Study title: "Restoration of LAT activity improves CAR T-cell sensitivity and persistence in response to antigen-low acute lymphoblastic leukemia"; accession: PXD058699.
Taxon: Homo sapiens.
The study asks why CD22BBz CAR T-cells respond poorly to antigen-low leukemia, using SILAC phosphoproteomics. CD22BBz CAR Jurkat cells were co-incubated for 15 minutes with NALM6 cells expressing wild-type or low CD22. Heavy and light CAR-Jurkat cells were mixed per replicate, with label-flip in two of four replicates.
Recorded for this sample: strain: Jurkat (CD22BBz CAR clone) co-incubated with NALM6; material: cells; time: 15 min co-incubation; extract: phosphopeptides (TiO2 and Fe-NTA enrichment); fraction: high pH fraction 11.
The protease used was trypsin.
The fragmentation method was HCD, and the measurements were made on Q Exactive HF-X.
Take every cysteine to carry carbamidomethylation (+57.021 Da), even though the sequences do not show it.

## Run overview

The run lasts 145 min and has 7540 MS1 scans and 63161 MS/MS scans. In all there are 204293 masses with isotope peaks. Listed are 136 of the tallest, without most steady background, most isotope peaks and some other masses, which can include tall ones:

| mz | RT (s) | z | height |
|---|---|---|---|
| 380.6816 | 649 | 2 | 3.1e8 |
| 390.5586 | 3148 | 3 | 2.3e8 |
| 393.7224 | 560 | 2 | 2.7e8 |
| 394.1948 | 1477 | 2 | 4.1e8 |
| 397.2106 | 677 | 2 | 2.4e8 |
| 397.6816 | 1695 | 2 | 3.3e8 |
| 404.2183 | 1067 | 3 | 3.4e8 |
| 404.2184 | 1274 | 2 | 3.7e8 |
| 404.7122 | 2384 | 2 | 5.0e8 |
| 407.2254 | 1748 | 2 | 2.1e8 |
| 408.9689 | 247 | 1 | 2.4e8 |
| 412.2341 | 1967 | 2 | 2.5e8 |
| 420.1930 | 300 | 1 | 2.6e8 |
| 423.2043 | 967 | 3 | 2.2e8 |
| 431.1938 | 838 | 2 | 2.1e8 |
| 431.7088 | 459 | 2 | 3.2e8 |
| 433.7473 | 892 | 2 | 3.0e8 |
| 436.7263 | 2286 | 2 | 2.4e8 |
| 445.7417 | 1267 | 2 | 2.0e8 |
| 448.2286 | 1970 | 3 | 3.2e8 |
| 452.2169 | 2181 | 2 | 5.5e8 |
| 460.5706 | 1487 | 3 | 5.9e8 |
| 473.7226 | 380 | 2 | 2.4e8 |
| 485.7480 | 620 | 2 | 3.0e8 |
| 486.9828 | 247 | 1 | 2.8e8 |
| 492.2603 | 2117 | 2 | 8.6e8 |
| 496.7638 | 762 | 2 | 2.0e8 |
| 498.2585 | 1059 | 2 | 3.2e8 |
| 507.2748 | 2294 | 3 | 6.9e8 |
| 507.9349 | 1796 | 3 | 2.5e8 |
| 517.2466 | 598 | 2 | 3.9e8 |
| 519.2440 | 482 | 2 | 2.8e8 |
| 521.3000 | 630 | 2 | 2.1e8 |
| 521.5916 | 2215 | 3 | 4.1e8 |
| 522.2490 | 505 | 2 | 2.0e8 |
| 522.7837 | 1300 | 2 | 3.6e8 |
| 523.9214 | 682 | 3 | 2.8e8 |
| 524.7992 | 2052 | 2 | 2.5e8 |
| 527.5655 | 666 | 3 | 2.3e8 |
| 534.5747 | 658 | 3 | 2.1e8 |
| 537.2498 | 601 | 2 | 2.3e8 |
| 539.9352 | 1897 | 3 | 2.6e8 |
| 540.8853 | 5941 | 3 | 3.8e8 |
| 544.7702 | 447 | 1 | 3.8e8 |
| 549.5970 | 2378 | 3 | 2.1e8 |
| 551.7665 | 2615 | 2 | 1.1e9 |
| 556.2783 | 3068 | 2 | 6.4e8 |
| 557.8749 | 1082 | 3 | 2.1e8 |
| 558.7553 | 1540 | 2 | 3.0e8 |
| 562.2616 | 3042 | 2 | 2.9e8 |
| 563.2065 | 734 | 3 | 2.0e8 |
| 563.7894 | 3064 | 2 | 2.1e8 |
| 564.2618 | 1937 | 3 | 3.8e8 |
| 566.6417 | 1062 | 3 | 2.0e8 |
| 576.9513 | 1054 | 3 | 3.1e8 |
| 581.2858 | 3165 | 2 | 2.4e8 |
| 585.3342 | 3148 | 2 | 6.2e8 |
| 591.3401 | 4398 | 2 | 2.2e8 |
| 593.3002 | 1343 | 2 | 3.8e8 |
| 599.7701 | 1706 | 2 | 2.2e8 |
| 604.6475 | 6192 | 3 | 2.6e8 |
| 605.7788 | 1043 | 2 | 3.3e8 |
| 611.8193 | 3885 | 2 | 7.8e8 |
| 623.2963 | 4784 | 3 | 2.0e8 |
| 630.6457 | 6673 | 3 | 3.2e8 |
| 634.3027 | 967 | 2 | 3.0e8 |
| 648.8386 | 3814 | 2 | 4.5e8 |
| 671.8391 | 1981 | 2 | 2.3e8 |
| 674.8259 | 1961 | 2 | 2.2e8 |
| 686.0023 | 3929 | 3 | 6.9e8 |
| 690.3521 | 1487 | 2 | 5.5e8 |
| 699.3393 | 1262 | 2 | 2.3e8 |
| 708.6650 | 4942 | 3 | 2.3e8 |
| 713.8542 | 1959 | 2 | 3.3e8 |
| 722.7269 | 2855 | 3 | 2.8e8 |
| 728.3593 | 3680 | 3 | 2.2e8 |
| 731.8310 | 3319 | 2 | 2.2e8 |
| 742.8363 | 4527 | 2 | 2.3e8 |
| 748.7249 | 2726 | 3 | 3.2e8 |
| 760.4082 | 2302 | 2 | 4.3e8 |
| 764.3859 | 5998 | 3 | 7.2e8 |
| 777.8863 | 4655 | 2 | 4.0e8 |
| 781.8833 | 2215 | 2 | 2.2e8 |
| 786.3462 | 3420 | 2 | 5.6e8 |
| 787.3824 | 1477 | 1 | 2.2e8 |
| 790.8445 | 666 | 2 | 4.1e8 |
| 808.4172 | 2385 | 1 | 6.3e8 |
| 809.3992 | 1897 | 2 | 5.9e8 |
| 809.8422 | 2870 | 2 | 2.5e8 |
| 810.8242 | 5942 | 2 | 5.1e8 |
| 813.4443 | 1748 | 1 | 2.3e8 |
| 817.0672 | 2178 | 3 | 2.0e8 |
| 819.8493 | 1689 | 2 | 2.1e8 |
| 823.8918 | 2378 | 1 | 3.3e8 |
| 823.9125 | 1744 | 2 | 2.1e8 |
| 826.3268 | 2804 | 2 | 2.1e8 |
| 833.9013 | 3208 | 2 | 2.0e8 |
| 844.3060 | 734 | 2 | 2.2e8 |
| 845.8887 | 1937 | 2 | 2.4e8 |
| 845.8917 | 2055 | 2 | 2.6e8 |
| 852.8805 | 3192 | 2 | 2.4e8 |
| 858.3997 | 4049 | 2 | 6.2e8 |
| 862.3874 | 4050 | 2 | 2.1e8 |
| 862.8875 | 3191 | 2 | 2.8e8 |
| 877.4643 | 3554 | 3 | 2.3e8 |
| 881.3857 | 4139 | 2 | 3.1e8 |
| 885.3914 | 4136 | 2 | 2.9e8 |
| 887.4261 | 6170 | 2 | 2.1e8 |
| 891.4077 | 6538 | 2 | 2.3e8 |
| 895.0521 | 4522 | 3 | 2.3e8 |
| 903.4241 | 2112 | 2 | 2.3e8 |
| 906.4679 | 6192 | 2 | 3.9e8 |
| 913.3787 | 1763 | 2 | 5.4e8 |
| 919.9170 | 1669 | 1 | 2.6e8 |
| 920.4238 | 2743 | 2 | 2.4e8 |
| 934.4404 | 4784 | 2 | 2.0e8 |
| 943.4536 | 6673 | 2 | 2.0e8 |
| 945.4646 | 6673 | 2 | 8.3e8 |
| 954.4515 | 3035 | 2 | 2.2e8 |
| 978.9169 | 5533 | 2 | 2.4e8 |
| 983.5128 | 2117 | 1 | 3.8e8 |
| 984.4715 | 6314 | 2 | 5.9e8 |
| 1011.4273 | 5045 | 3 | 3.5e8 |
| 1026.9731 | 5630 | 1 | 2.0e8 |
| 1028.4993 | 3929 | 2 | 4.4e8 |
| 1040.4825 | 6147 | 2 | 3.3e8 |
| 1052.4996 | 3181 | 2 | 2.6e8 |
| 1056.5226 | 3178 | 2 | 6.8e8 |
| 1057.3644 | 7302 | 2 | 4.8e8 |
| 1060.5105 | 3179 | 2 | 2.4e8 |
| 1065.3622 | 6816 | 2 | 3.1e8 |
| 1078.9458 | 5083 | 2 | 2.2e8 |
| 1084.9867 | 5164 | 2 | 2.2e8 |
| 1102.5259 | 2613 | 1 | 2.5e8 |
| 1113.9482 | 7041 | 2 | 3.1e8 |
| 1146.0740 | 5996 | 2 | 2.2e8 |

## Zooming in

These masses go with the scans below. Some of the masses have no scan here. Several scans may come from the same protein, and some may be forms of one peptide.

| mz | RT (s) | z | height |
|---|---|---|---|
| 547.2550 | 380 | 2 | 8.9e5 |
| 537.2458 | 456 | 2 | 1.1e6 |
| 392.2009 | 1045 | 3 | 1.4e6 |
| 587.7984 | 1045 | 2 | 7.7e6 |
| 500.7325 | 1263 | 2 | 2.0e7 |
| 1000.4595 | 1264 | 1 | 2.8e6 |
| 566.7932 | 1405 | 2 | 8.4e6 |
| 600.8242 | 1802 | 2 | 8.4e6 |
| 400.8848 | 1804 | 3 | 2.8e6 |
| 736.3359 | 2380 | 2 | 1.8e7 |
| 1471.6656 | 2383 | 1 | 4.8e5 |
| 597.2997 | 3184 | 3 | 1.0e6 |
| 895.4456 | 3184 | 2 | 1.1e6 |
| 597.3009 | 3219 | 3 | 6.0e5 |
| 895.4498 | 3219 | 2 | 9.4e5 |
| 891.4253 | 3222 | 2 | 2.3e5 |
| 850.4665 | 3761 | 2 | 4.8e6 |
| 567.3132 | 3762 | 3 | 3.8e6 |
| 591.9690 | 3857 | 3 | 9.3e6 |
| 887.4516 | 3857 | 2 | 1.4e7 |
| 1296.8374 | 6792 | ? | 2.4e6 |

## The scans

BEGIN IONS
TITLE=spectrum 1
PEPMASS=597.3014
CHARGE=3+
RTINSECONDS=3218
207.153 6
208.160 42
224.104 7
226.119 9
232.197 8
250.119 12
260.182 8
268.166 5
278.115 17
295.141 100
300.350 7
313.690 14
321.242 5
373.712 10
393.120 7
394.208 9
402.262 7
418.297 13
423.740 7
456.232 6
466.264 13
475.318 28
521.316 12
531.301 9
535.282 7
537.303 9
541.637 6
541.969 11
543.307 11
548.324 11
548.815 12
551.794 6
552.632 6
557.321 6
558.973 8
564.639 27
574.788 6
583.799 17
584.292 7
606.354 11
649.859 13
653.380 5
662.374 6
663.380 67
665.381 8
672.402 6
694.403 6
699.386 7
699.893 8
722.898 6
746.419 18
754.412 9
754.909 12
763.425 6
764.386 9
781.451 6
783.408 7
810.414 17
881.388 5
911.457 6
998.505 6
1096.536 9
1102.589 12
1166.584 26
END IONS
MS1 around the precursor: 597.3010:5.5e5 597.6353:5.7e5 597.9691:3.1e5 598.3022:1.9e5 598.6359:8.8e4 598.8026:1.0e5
Explained peaks:
208.16 → y2 +GK[Label:2H(4)]
321.24 → y3 +L
418.30 → y4 +P
475.32 → y5 +G
606.35 → y6 +M
663.38 → y7 +G
810.41 → y8 +M[Oxidation]
911.46 → y9 +T
456.23 → y9++
998.51 → y10 +S
1166.58 → y12 +PA
583.80 → y12++
649.86 → y13++ +K[Label:2H(4)]
699.39 → y14++ +V
763.43 → y15++ +Q
541.64 → y16+++ +P
393.12 → b3 +S[Phospho]PQ
746.42 → y8-CH4SO
1102.59 → y12-CH4SO
551.79 → y12-CH4SO++
574.79 → y12-H2O++
754.41 → y15-H2O++
754.91 → y15-NH3++
295.14 → b3-H3PO4
394.21 → b4-H3PO4
781.45 → b8-H3PO4
564.64 → prec-H3PO4+++
226.12 → int. PQ
232.20 → int. VK[Label:2H(4)]
268.17 → int. GPL
541.97 → y16+++ isotope
699.89 → y14++ isotope
Suggested sequence: S[Phospho]PQVK[Label:2H(4)]PASTM[Oxidation]GMGPLGK[Label:2H(4)]
Conf.: firm

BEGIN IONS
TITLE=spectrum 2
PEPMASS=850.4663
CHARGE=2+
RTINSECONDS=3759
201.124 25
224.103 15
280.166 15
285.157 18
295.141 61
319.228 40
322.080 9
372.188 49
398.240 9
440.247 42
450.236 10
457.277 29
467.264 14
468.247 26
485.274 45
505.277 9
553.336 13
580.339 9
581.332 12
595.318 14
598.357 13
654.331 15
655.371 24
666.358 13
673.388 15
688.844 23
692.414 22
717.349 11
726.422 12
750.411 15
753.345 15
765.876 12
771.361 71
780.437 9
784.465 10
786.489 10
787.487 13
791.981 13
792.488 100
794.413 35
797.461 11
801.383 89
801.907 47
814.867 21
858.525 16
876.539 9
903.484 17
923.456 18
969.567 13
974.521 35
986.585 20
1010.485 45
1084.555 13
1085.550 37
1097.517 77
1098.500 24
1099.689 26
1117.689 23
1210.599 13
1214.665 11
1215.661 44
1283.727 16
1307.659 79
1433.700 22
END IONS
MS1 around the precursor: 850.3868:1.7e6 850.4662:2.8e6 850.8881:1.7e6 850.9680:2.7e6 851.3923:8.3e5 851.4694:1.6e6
Explained peaks:
319.23 → y3 +PAK[Label:2H(4)]
771.36 → y7
903.48 → y8 +K[Label:2H(4)]
974.52 → y9 +A
1215.66 → y11 +LQ
750.41 → y14++ +GNI
201.12 → b2 +SL
372.19 → b4 +GN
485.27 → b5 +I
598.36 → b6 +L
726.42 → b7 +Q
797.46 → b8 +A
673.39 → y7-H3PO4
753.35 → y7-H2O
876.54 → y9-H3PO4
1084.56 → y10-H2O
1085.55 → y10-NH3
1117.69 → y11-H3PO4
467.26 → b5-H2O
468.25 → b5-NH3
580.34 → b6-H2O
581.33 → b6-NH3
780.44 → b8-NH3
1283.73 → b13-H3PO4
457.28 → a5
285.16 → int. LGN
398.24 → int. LGNI
Suggested sequence: SLGNILQAK[Label:2H(4)]PTSS[Phospho]PAK[Label:2H(4)]
Conf.: good
Competing matches: SLGNILQAK[Label:2H(4)]PTS[Phospho]SPAK[Label:2H(4)] - speculative
Localization is not certain.

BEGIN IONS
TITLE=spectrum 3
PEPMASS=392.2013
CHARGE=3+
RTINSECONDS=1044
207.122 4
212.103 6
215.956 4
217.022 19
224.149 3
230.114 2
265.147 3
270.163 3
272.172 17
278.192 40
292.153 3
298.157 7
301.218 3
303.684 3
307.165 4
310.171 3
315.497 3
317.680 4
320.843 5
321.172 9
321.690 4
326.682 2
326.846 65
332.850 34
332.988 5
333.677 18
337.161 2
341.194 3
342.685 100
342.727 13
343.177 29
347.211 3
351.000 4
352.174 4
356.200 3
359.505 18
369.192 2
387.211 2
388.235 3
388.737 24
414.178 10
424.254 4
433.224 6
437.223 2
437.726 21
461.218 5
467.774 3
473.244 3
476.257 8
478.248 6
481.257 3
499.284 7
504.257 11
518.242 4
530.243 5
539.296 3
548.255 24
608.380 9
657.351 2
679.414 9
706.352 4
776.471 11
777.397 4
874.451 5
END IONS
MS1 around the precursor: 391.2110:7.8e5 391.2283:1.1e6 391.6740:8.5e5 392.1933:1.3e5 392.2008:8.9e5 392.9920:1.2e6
Explained peaks:
278.19 → y2 +PR[Label:13C(6)]
706.35 → y5 +K[Label:2H(4)]ES[Phospho]
777.40 → y6 +A
874.45 → y7 +P
437.73 → y7++
473.24 → y8++ +A
230.11 → b3 +AAS
347.21 → y3-H3PO4
476.26 → y4-H3PO4
608.38 → y5-H3PO4
679.41 → y6-H3PO4
776.47 → y7-H3PO4
388.74 → y7-H3PO4++
424.25 → y8-H3PO4++
467.77 → y9-H3PO4++
212.10 → b3-H2O
301.22 → int. PAK[Label:2H(4)]
Suggested sequence: AASAPAK[Label:2H(4)]ES[Phospho]PR[Label:13C(6)]
Conf.: firm

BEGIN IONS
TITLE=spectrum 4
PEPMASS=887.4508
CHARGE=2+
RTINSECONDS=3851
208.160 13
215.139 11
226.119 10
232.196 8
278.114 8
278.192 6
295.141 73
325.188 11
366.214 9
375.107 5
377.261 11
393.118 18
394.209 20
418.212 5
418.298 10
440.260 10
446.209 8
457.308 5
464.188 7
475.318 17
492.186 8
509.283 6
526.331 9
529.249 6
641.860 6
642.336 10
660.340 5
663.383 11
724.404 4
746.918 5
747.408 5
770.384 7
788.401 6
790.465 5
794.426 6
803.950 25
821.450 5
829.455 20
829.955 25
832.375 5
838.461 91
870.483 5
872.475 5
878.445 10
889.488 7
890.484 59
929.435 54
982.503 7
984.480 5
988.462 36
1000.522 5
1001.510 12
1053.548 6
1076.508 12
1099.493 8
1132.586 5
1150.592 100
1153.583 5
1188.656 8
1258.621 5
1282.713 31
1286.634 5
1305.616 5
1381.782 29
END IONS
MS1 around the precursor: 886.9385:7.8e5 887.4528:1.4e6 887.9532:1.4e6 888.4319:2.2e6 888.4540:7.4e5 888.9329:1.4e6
Against scan 1, the neutral mass is about 16.00 Da lighter. The peaks in common include that scan's b3, y2, y4, y5 and y7. Shifted by that mass, divided by the ion's charge: that scan's y8 to 794.43, y10 to 982.50, y12 to 1150.59, y13++ to 641.86.
Explained peaks:
208.16 → y2 +GK[Label:2H(4)]
418.30 → y4 +PL
475.32 → y5 +G
663.38 → y7 +GM
794.43 → y8 +M
982.50 → y10 +ST
1053.55 → y11 +A
1150.59 → y12 +P
1282.71 → y13 +K[Label:2H(4)]
641.86 → y13++
1381.78 → y14 +V
803.95 → y16++ +PQ
393.12 → b3 +S[Phospho]PQ
492.19 → b4 +V
1132.59 → y12-H2O
746.92 → y15-NH3++
295.14 → b3-H3PO4
375.11 → b3-H2O
394.21 → b4-H3PO4
526.33 → b5-H3PO4
1258.62 → b13-H3PO4
838.46 → prec-H3PO4++
878.45 → prec-H2O++
226.12 → int. PQ
232.20 → int. VK[Label:2H(4)]
325.19 → int. PQV
457.31 → int. PQVK[Label:2H(4)]
Suggested sequence: S[Phospho]PQVK[Label:2H(4)]PASTMGMGPLGK[Label:2H(4)]
Conf.: firm

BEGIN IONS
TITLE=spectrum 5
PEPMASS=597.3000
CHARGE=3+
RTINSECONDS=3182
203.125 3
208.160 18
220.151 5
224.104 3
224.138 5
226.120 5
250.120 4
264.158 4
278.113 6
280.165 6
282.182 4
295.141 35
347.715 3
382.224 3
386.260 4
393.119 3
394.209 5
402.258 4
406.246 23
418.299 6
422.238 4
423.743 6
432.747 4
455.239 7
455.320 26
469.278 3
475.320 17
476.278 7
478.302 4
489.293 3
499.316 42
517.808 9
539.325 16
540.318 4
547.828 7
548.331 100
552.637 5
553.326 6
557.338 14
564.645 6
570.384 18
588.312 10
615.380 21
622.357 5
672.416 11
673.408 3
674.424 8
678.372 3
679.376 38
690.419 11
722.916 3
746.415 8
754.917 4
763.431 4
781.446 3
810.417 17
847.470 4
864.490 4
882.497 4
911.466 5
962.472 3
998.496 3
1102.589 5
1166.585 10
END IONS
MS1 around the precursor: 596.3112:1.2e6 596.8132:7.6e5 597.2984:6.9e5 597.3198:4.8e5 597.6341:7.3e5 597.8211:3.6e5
The same precursor as scan 1. A modification may sit on another residue here, which would move the fragments between the two sites. Recurring here: scan 1's y2, y4, y5, y8, y9, y10, y12 and y15++.
Explained peaks:
208.16 → y2 +GK[Label:2H(4)]
418.30 → y4 +PL
475.32 → y5 +G
622.36 → y6 +M[Oxidation]
679.38 → y7 +G
810.42 → y8 +M
911.47 → y9 +T
998.50 → y10 +S
1166.59 → y12 +PA
763.43 → y15++ +QVK[Label:2H(4)]
393.12 → b3 +S[Phospho]PQ
615.38 → y7-CH4SO
746.42 → y8-CH4SO
847.47 → y9-CH4SO
1102.59 → y12-CH4SO
754.92 → y15-NH3++
295.14 → b3-H3PO4
394.21 → b4-H3PO4
347.72 → b7-H3PO4++
781.45 → b8-H3PO4
882.50 → b9-H3PO4
962.47 → b9-H2O
564.65 → prec-H3PO4+++
Suggested sequence: S[Phospho]PQVK[Label:2H(4)]PASTMGM[Oxidation]GPLGK[Label:2H(4)]
Conf.: firm

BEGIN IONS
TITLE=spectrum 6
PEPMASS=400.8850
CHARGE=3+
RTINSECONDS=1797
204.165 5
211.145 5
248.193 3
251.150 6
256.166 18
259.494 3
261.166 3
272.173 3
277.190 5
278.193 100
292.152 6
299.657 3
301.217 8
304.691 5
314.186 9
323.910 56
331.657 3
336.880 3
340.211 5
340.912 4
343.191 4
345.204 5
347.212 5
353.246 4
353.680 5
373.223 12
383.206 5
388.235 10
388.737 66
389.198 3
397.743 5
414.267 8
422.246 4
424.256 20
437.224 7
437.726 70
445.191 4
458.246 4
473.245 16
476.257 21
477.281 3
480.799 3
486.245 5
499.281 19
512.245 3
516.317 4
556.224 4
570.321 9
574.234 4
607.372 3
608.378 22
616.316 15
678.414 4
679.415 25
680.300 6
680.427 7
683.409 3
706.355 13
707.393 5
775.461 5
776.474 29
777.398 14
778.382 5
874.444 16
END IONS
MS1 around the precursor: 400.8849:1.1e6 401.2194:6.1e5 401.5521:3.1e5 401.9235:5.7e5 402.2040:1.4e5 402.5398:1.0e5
Explained peaks:
278.19 → y2 +PR[Label:13C(6)]
445.19 → y3 +S[Phospho]
574.23 → y4 +E
706.36 → y5 +K[Label:2H(4)]
353.68 → y5++
777.40 → y6 +A
389.20 → y6++
874.44 → y7 +P
437.73 → y7++
473.25 → y8++ +A
256.17 → b3 +AAL
424.26 → b5 +AP
261.17 → y2-NH3
347.21 → y3-H3PO4
476.26 → y4-H3PO4
556.22 → y4-H2O
608.38 → y5-H3PO4
304.69 → y5-H3PO4++
679.42 → y6-H3PO4
340.21 → y6-H3PO4++
776.47 → y7-H3PO4
388.74 → y7-H3PO4++
480.80 → y9-H3PO4++
516.32 → y10-H3PO4++
477.28 → b6-H2O
204.17 → int. AK[Label:2H(4)]
301.22 → int. PAK[Label:2H(4)]
Suggested sequence: AALAPAK[Label:2H(4)]ES[Phospho]PR[Label:13C(6)]
Conf.: firm

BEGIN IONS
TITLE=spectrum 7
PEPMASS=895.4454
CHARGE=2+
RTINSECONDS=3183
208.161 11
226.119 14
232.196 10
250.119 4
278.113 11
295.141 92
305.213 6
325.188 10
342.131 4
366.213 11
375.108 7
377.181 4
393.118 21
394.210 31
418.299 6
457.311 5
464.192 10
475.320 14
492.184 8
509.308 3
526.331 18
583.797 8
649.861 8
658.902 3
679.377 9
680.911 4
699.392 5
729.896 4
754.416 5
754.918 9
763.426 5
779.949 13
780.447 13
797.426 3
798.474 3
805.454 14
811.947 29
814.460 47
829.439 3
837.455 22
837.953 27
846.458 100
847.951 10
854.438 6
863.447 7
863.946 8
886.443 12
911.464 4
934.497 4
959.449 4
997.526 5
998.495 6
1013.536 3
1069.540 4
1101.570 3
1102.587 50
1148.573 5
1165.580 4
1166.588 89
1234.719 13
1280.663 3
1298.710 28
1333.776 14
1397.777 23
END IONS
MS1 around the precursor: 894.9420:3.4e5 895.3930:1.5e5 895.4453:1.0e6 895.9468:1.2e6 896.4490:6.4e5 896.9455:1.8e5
Same neutral mass as scan 5, at another charge and at about the same time. The peaks in common include scan 5's y2, y4, y5, y7, y9, y10, y12 and y15++.
Explained peaks:
208.16 → y2 +GK[Label:2H(4)]
418.30 → y4 +PL
475.32 → y5 +G
679.38 → y7 +GM[Oxidation]
911.46 → y9 +TM
998.50 → y10 +S
1069.54 → y11 +A
1166.59 → y12 +P
583.80 → y12++
1298.71 → y13 +K[Label:2H(4)]
649.86 → y13++
1397.78 → y14 +V
699.39 → y14++
763.43 → y15++ +Q
811.95 → y16++ +P
393.12 → b3 +S[Phospho]PQ
492.18 → b4 +V
934.50 → y10-CH4SO
1102.59 → y12-CH4SO
1148.57 → y12-H2O
1333.78 → y14-CH4SO
754.42 → y15-H2O++
754.92 → y15-NH3++
779.95 → y16-CH4SO++
295.14 → b3-H3PO4
375.11 → b3-H2O
394.21 → b4-H3PO4
526.33 → b5-H3PO4
1013.54 → b10-H3PO4
464.19 → a4
846.46 → prec-H3PO4++
863.45 → prec-CH4SO++
886.44 → prec-H2O++
226.12 → int. PQ
232.20 → int. VK[Label:2H(4)]
325.19 → int. PQV
457.31 → int. PQVK[Label:2H(4)]
780.45 → y16-CH4SO++ isotope
863.95 → prec-CH4SO++ isotope
Suggested sequence: S[Phospho]PQVK[Label:2H(4)]PASTMGM[Oxidation]GPLGK[Label:2H(4)]
Conf.: firm

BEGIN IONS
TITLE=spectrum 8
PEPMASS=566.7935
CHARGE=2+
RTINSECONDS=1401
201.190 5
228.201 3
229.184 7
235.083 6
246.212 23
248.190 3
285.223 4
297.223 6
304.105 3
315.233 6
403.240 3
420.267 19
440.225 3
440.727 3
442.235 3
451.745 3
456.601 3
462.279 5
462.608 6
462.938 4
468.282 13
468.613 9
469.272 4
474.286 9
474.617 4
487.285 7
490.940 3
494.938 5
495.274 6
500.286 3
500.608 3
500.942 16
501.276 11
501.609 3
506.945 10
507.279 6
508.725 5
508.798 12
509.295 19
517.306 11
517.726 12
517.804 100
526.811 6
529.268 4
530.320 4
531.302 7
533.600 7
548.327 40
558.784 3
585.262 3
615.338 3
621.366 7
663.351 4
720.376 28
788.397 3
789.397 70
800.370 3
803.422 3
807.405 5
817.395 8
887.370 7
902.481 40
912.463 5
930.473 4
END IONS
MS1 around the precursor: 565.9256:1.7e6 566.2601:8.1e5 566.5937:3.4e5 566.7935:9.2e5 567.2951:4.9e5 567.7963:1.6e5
Explained peaks:
420.27 → y4
548.33 → y5 +Q
663.35 → y6 +D
720.38 → y7 +G
887.37 → y8 +S[Phospho]
246.21 → b2 +K[Label:2H(4)]L
585.26 → b5 +S[Phospho]GD
403.24 → y4-NH3
531.30 → y5-NH3
789.40 → y8-H3PO4
902.48 → y9-H3PO4
451.75 → y9-H3PO4++
228.20 → b2-H2O
229.18 → b2-NH3
315.23 → b3-H3PO4
487.29 → b5-H3PO4
615.34 → b6-H3PO4
517.80 → prec-H3PO4++
Suggested sequence: K[Label:2H(4)]LS[Phospho]GDQPAAR[Label:13C(6)]
Conf.: firm

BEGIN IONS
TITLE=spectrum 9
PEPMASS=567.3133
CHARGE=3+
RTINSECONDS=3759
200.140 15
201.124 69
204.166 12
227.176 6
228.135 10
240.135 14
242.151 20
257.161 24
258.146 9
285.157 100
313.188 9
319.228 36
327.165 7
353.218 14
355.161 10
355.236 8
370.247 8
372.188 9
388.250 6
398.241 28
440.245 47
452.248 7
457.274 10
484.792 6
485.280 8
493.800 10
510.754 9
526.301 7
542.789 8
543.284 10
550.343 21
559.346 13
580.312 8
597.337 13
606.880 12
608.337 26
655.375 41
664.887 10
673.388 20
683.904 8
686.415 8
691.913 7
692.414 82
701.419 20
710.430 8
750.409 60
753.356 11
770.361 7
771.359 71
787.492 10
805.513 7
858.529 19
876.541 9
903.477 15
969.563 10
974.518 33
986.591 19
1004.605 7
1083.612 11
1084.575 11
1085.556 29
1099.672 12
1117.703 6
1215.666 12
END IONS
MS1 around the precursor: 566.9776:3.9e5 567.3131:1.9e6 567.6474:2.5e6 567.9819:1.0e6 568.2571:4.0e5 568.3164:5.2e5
Same neutral mass as scan 2, at another charge and at about the same time. Recurring here: scan 2's b4, b5, y3, y7, y8, y9, y11 and y14++.
Explained peaks:
319.23 → y3 +PAK[Label:2H(4)]
771.36 → y7
903.48 → y8 +K[Label:2H(4)]
452.25 → y8++
974.52 → y9 +A
1215.67 → y11 +LQ
608.34 → y11++
664.89 → y12++ +I
750.41 → y14++ +GN
201.12 → b2 +SL
258.15 → b3 +G
372.19 → b4 +N
485.28 → b5 +I
204.17 → y2-H2O
388.25 → y4-H3PO4
673.39 → y7-H3PO4
753.36 → y7-H2O
805.51 → y8-H3PO4
876.54 → y9-H3PO4
1004.61 → y10-H3PO4
1084.58 → y10-H2O
1085.56 → y10-NH3
542.79 → y10-H2O++
543.28 → y10-NH3++
1117.70 → y11-H3PO4
559.35 → y11-H3PO4++
701.42 → y14-H3PO4++
240.14 → b3-H2O
355.16 → b4-NH3
200.14 → int. NI-CO
227.18 → int. IL
228.14 → int. NI
242.15 → int. LQ
285.16 → int. LGN
313.19 → int. LQA
355.24 → int. ILQ
398.24 → int. LGNI
Suggested sequence: SLGNILQAK[Label:2H(4)]PTSS[Phospho]PAK[Label:2H(4)]
Conf.: good
Competing matches: SLGNILQAK[Label:2H(4)]PTS[Phospho]SPAK[Label:2H(4)] - speculative
Localization is not certain.

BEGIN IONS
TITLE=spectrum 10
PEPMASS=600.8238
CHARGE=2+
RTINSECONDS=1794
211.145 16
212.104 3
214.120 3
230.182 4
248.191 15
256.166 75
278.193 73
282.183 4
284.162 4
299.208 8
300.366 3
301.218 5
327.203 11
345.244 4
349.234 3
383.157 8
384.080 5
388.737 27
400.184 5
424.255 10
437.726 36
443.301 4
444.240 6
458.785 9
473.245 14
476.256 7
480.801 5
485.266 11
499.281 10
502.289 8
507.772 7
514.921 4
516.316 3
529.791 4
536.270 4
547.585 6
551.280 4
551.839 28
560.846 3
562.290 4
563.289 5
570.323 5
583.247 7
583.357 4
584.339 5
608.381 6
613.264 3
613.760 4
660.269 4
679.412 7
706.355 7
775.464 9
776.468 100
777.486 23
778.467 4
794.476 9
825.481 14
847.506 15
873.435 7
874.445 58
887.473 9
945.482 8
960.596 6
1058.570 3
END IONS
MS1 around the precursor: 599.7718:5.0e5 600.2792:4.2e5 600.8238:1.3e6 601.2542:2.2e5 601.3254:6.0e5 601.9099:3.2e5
The same neutral mass as scan 6, at another charge and at about the same time. The peaks in common include scan 6's b3, b5, y2, y5, y7, y7++ and y8++.
Explained peaks:
278.19 → y2 +PR[Label:13C(6)]
706.36 → y5 +K[Label:2H(4)]ES[Phospho]
874.45 → y7 +PA
437.73 → y7++
945.48 → y8 +A
473.25 → y8++
1058.57 → y9 +L
529.79 → y9++
256.17 → b3 +AAL
327.20 → b4 +A
424.26 → b5 +P
476.26 → y4-H3PO4
608.38 → y5-H3PO4
679.41 → y6-H3PO4
776.47 → y7-H3PO4
388.74 → y7-H3PO4++
847.51 → y8-H3PO4
960.60 → y9-H3PO4
480.80 → y9-H3PO4++
516.32 → y10-H3PO4++
825.48 → b9-H3PO4
299.21 → a4
551.84 → prec-H3PO4++
282.18 → int. LAP
301.22 → int. PAK[Label:2H(4)]
Suggested sequence: AALAPAK[Label:2H(4)]ES[Phospho]PR[Label:13C(6)]
Conf.: firm

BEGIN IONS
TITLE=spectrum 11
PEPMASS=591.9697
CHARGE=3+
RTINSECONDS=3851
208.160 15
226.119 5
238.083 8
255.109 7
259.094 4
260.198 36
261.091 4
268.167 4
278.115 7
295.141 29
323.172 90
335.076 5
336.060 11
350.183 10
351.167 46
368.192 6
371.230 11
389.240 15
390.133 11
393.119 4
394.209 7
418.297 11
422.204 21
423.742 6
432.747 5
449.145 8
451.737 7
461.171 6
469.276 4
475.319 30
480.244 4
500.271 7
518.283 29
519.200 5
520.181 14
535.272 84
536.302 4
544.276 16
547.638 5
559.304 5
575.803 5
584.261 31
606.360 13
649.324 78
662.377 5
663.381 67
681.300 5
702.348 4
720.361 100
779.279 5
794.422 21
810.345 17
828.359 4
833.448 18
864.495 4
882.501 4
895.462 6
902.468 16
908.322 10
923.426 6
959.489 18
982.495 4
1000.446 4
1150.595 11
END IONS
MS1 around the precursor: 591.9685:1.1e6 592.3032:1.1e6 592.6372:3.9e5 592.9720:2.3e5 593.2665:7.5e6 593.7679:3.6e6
Same neutral mass as scan 4, in a different charge state and at about the same time. Recurring here: scan 4's b3, y2, y4, y5, y7, y8, y10 and y12.
Explained peaks:
208.16 → y2 +GK[Label:2H(4)]
418.30 → y4 +PL
475.32 → y5 +G
606.36 → y6 +M
663.38 → y7 +G
794.42 → y8 +M
895.46 → y9 +T
982.50 → y10 +S
1150.60 → y12 +PA
575.80 → y12++
536.30 → y16+++
393.12 → b3 +S[Phospho]PQ
295.14 → b3-H3PO4
394.21 → b4-H3PO4
882.50 → b9-H3PO4
268.17 → int. GPL
Suggested sequence: S[Phospho]PQVK[Label:2H(4)]PASTMGMGPLGK[Label:2H(4)]
Conf.: firm

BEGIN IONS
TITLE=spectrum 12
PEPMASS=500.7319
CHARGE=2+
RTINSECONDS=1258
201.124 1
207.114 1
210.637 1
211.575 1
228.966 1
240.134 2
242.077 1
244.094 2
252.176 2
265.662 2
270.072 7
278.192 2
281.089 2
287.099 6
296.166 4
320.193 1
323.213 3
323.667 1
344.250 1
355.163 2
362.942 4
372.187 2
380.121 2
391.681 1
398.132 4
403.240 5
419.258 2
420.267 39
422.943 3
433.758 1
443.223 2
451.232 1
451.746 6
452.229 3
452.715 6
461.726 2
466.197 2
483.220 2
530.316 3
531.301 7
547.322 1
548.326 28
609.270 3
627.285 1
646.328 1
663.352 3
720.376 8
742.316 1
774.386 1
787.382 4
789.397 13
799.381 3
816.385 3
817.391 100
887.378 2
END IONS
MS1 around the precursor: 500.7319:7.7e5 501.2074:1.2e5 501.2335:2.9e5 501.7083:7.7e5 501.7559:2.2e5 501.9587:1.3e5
Compared with scan 8, this peptide measures about 132.12 Da lighter. The peaks in common include that scan's y4, y5, y6, y7 and y8.
Explained peaks:
252.18 → y2 +AR[Label:13C(6)]
323.21 → y3 +A
420.27 → y4 +P
210.64 → y4++
548.33 → y5 +Q
663.35 → y6 +D
720.38 → y7 +G
887.38 → y8 +S[Phospho]
281.09 → b2 +LS[Phospho]
403.24 → y4-NH3
531.30 → y5-NH3
646.33 → y6-NH3
323.67 → y6-NH3++
789.40 → y8-H3PO4
240.13 → b3-H3PO4
355.16 → b4-H3PO4
483.22 → b5-H3PO4
451.75 → prec-H3PO4++
244.09 → int. DQ
Suggested sequence: LS[Phospho]GDQPAAR[Label:13C(6)]
Conf.: firm

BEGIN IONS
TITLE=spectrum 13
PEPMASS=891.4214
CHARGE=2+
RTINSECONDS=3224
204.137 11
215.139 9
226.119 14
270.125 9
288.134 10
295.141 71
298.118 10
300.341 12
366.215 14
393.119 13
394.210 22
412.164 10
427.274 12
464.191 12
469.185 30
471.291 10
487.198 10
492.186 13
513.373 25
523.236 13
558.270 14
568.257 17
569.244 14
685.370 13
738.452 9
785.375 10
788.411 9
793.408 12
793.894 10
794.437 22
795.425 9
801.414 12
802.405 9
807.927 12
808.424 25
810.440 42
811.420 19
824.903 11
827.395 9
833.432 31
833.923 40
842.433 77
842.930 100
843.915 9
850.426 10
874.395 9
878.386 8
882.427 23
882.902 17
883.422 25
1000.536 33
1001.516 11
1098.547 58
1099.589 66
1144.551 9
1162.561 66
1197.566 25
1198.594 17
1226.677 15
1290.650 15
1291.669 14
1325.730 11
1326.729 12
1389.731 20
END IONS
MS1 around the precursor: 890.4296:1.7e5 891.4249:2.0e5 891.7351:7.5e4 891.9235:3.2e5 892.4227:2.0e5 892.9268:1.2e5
Explained peaks:
204.14 → y2 +GK
471.29 → y5 +GPL
1162.56 → y12
1290.65 → y13 +K
1389.73 → y14 +V
807.93 → y16++ +PQ
393.12 → b3 +S[Phospho]PQ
492.19 → b4 +V
1001.52 → y11-CH4SO
1144.55 → y12-H2O
1325.73 → y14-CH4SO
295.14 → b3-H3PO4
394.21 → b4-H3PO4
464.19 → a4
842.43 → prec-H3PO4++
882.43 → prec-H2O++
882.90 → prec-NH3++
842.93 → prec-H3PO4++ isotope
1326.73 → y14-CH4SO isotope
Suggested sequence: S[Phospho]PQVKPASTMGM[Oxidation]GPLGK
Conf.: tentative
Competing matches: S[Phospho]PQVKPASTM[Oxidation]GMGPLGK - tentative
Localization is not certain.

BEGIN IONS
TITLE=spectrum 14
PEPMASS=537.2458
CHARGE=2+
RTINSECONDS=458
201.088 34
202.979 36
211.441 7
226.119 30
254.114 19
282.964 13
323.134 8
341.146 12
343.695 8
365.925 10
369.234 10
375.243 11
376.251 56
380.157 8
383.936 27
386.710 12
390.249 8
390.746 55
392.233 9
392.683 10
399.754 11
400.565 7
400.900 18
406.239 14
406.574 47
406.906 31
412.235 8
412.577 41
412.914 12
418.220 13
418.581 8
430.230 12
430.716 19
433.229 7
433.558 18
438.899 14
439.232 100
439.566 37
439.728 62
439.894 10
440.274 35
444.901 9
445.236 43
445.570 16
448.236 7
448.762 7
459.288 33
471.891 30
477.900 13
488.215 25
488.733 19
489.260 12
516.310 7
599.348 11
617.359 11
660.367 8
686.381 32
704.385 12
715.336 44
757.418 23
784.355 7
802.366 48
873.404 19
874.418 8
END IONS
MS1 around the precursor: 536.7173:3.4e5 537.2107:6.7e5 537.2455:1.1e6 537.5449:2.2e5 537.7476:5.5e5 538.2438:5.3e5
Explained peaks:
376.25 → y3 +PQK[Label:2H(4)]
715.34 → y6 +GTT[Phospho]
802.37 → y7 +S
873.40 → y8 +A
201.09 → b2 +EA
459.29 → y4-H3PO4
617.36 → y6-H3PO4
704.39 → y7-H3PO4
784.36 → y7-H2O
392.68 → y7-H2O++
254.11 → b3-H2O
341.15 → b4-H2O
Suggested sequence: EAASGTT[Phospho]PQK[Label:2H(4)]
Conf.: fair

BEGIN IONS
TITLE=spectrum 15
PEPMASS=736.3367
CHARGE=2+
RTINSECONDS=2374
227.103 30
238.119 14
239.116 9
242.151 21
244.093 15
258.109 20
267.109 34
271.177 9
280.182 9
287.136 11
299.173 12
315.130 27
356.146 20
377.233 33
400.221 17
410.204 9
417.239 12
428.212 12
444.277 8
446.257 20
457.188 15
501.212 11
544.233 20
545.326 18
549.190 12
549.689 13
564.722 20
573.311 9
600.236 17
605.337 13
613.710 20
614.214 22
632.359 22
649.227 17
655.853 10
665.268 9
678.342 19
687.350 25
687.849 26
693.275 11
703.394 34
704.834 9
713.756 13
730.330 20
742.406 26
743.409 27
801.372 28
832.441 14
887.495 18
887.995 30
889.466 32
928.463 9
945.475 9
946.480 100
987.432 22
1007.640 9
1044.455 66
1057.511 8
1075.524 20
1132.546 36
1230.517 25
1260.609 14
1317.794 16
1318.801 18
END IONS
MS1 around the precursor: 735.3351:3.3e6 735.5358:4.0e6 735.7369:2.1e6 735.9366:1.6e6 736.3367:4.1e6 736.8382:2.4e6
Explained peaks:
280.18 → y2 +EK[Label:2H(4)]
377.23 → y3 +P
544.23 → y4 +S[Phospho]
730.33 → y6 +SV
801.37 → y7 +A
987.43 → y9 +GE
1044.46 → y10 +G
1230.52 → y12 +GE
242.15 → b3 +LGA
299.17 → b4 +G
428.21 → b5 +E
446.26 → y4-H3PO4
545.33 → y5-H3PO4
632.36 → y6-H3PO4
703.39 → y7-H3PO4
832.44 → y8-H3PO4
889.47 → y9-H3PO4
946.48 → y10-H3PO4
1075.52 → y11-H3PO4
1132.55 → y12-H3PO4
1260.61 → y14-H3PO4
410.20 → b5-H2O
271.18 → a4
400.22 → a5
687.35 → prec-H3PO4++
227.10 → int. PE
244.09 → int. GEG
258.11 → int. AGE
315.13 → int. GAGE
687.85 → prec-H3PO4++ isotope
Suggested sequence: LGAGEGGEASVS[Phospho]PEK[Label:2H(4)]
Conf.: firm

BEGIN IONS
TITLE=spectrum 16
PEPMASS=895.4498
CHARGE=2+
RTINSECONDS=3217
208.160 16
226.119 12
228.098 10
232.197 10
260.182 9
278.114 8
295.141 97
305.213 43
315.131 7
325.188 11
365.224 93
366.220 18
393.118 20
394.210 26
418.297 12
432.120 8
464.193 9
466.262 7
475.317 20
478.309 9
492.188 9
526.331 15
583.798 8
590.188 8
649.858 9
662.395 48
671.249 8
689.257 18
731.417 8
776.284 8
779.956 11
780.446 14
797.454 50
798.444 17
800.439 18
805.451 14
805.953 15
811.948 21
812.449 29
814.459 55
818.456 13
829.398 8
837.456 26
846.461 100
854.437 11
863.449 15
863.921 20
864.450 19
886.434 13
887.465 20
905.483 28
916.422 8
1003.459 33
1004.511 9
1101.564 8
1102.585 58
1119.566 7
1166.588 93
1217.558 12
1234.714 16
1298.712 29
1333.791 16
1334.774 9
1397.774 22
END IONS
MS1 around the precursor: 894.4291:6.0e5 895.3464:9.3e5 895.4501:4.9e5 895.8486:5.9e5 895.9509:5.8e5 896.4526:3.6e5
Explained peaks:
208.16 → y2 +GK[Label:2H(4)]
418.30 → y4 +PL
475.32 → y5 +G
1166.59 → y12
583.80 → y12++
1298.71 → y13 +K[Label:2H(4)]
649.86 → y13++
1397.77 → y14 +V
811.95 → y16++ +PQ
393.12 → b3 +S[Phospho]PQ
492.19 → b4 +V
1102.59 → y12-CH4SO
1234.71 → y13-CH4SO
295.14 → b3-H3PO4
394.21 → b4-H3PO4
526.33 → b5-H3PO4
464.19 → a4
846.46 → prec-H3PO4++
863.45 → prec-CH4SO++
886.43 → prec-H2O++
325.19 → int. PQV
812.45 → y16++ isotope
Suggested sequence: S[Phospho]PQVK[Label:2H(4)]PASTM[Oxidation]GMGPLGK[Label:2H(4)]
Conf.: tentative
Competing matches: S[Phospho]PQVK[Label:2H(4)]PASTMGM[Oxidation]GPLGK[Label:2H(4)] - tentative
Localization is not certain.

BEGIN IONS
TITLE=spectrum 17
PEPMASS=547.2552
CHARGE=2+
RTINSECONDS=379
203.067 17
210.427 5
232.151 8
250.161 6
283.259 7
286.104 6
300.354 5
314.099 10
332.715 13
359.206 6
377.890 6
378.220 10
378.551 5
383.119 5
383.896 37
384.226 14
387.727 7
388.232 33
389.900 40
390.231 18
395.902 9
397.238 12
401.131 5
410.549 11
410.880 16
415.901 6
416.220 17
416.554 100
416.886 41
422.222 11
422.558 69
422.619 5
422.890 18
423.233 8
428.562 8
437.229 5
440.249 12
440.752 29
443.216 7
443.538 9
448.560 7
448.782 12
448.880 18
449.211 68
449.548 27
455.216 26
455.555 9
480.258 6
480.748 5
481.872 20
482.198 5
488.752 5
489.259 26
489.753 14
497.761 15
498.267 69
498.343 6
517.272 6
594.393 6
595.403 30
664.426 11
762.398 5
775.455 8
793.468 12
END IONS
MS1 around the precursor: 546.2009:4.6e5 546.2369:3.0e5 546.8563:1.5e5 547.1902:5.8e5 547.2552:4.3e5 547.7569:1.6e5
Explained peaks:
283.26 → y2 +K[Label:2H(4)]K[Label:2H(4)]
595.40 → y5 +PSQ
762.40 → y6 +S[Phospho]
203.07 → b2 +DS
664.43 → y6-H3PO4
332.72 → y6-H3PO4++
793.47 → y7-H3PO4
397.24 → y7-H3PO4++
440.75 → y8-H3PO4++
314.10 → b3-H2O
401.13 → b4-H3PO4
498.27 → prec-H3PO4++
Suggested sequence: DSES[Phospho]PSQK[Label:2H(4)]K[Label:2H(4)]
Conf.: firm

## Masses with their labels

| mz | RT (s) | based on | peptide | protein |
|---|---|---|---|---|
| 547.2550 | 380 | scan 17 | DSES[Phospho]PSQK[Label:2H(4)]K[Label:2H(4)] | TCOF1 |
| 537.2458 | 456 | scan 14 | EAASGTT[Phospho]PQK[Label:2H(4)] (uncertain) | TCOF1, if the peptide is right |
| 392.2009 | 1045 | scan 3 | AASAPAK[Label:2H(4)]ES[Phospho]PR[Label:13C(6)] | TCOF1 |
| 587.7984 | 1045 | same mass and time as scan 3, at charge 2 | AASAPAK[Label:2H(4)]ES[Phospho]PR[Label:13C(6)] | TCOF1 |
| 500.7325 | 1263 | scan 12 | LS[Phospho]GDQPAAR[Label:13C(6)] | TCOF1 |
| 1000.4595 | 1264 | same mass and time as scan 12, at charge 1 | LS[Phospho]GDQPAAR[Label:13C(6)] | TCOF1 |
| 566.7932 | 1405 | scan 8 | K[Label:2H(4)]LS[Phospho]GDQPAAR[Label:13C(6)] | TCOF1 |
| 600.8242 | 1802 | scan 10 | AALAPAK[Label:2H(4)]ES[Phospho]PR[Label:13C(6)] | TCOF1 |
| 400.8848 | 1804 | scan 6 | AALAPAK[Label:2H(4)]ES[Phospho]PR[Label:13C(6)] | TCOF1 |
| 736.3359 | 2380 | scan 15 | LGAGEGGEASVS[Phospho]PEK[Label:2H(4)] | TCOF1 |
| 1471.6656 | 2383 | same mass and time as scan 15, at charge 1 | LGAGEGGEASVS[Phospho]PEK[Label:2H(4)] | TCOF1 |
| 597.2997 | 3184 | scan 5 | S[Phospho]PQVK[Label:2H(4)]PASTMGM[Oxidation]GPLGK[Label:2H(4)] | TCOF1 |
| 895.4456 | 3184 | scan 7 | S[Phospho]PQVK[Label:2H(4)]PASTMGM[Oxidation]GPLGK[Label:2H(4)] | TCOF1 |
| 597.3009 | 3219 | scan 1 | S[Phospho]PQVK[Label:2H(4)]PASTM[Oxidation]GMGPLGK[Label:2H(4)] | TCOF1 |
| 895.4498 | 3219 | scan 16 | S[Phospho]PQVK[Label:2H(4)]PASTM[Oxidation]GMGPLGK[Label:2H(4)] (site uncertain) | TCOF1 |
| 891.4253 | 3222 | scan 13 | S[Phospho]PQVKPASTMGM[Oxidation]GPLGK (site uncertain) | TCOF1 |
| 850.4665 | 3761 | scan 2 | SLGNILQAK[Label:2H(4)]PTSS[Phospho]PAK[Label:2H(4)] (site uncertain) | TCOF1 |
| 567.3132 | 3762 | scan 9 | SLGNILQAK[Label:2H(4)]PTSS[Phospho]PAK[Label:2H(4)] (site uncertain) | TCOF1 |
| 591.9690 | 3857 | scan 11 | S[Phospho]PQVK[Label:2H(4)]PASTMGMGPLGK[Label:2H(4)] | TCOF1 |
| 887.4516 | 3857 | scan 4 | S[Phospho]PQVK[Label:2H(4)]PASTMGMGPLGK[Label:2H(4)] | TCOF1 |
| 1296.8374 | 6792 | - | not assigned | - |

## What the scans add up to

- Scans 1, 2, 3, 4, 5, 6, 7, 8, 9, 10, 11, 12, 13, 15, 16 and 17: 8 peptides of Treacle protein (TCOF1, Q13428). These scans cover residues 373-383, 503-519, 571-586, 898-908, 1348-1357, 1367-1381 and 1468-1476 of its 1488 residues. Scan 14 may belong here too.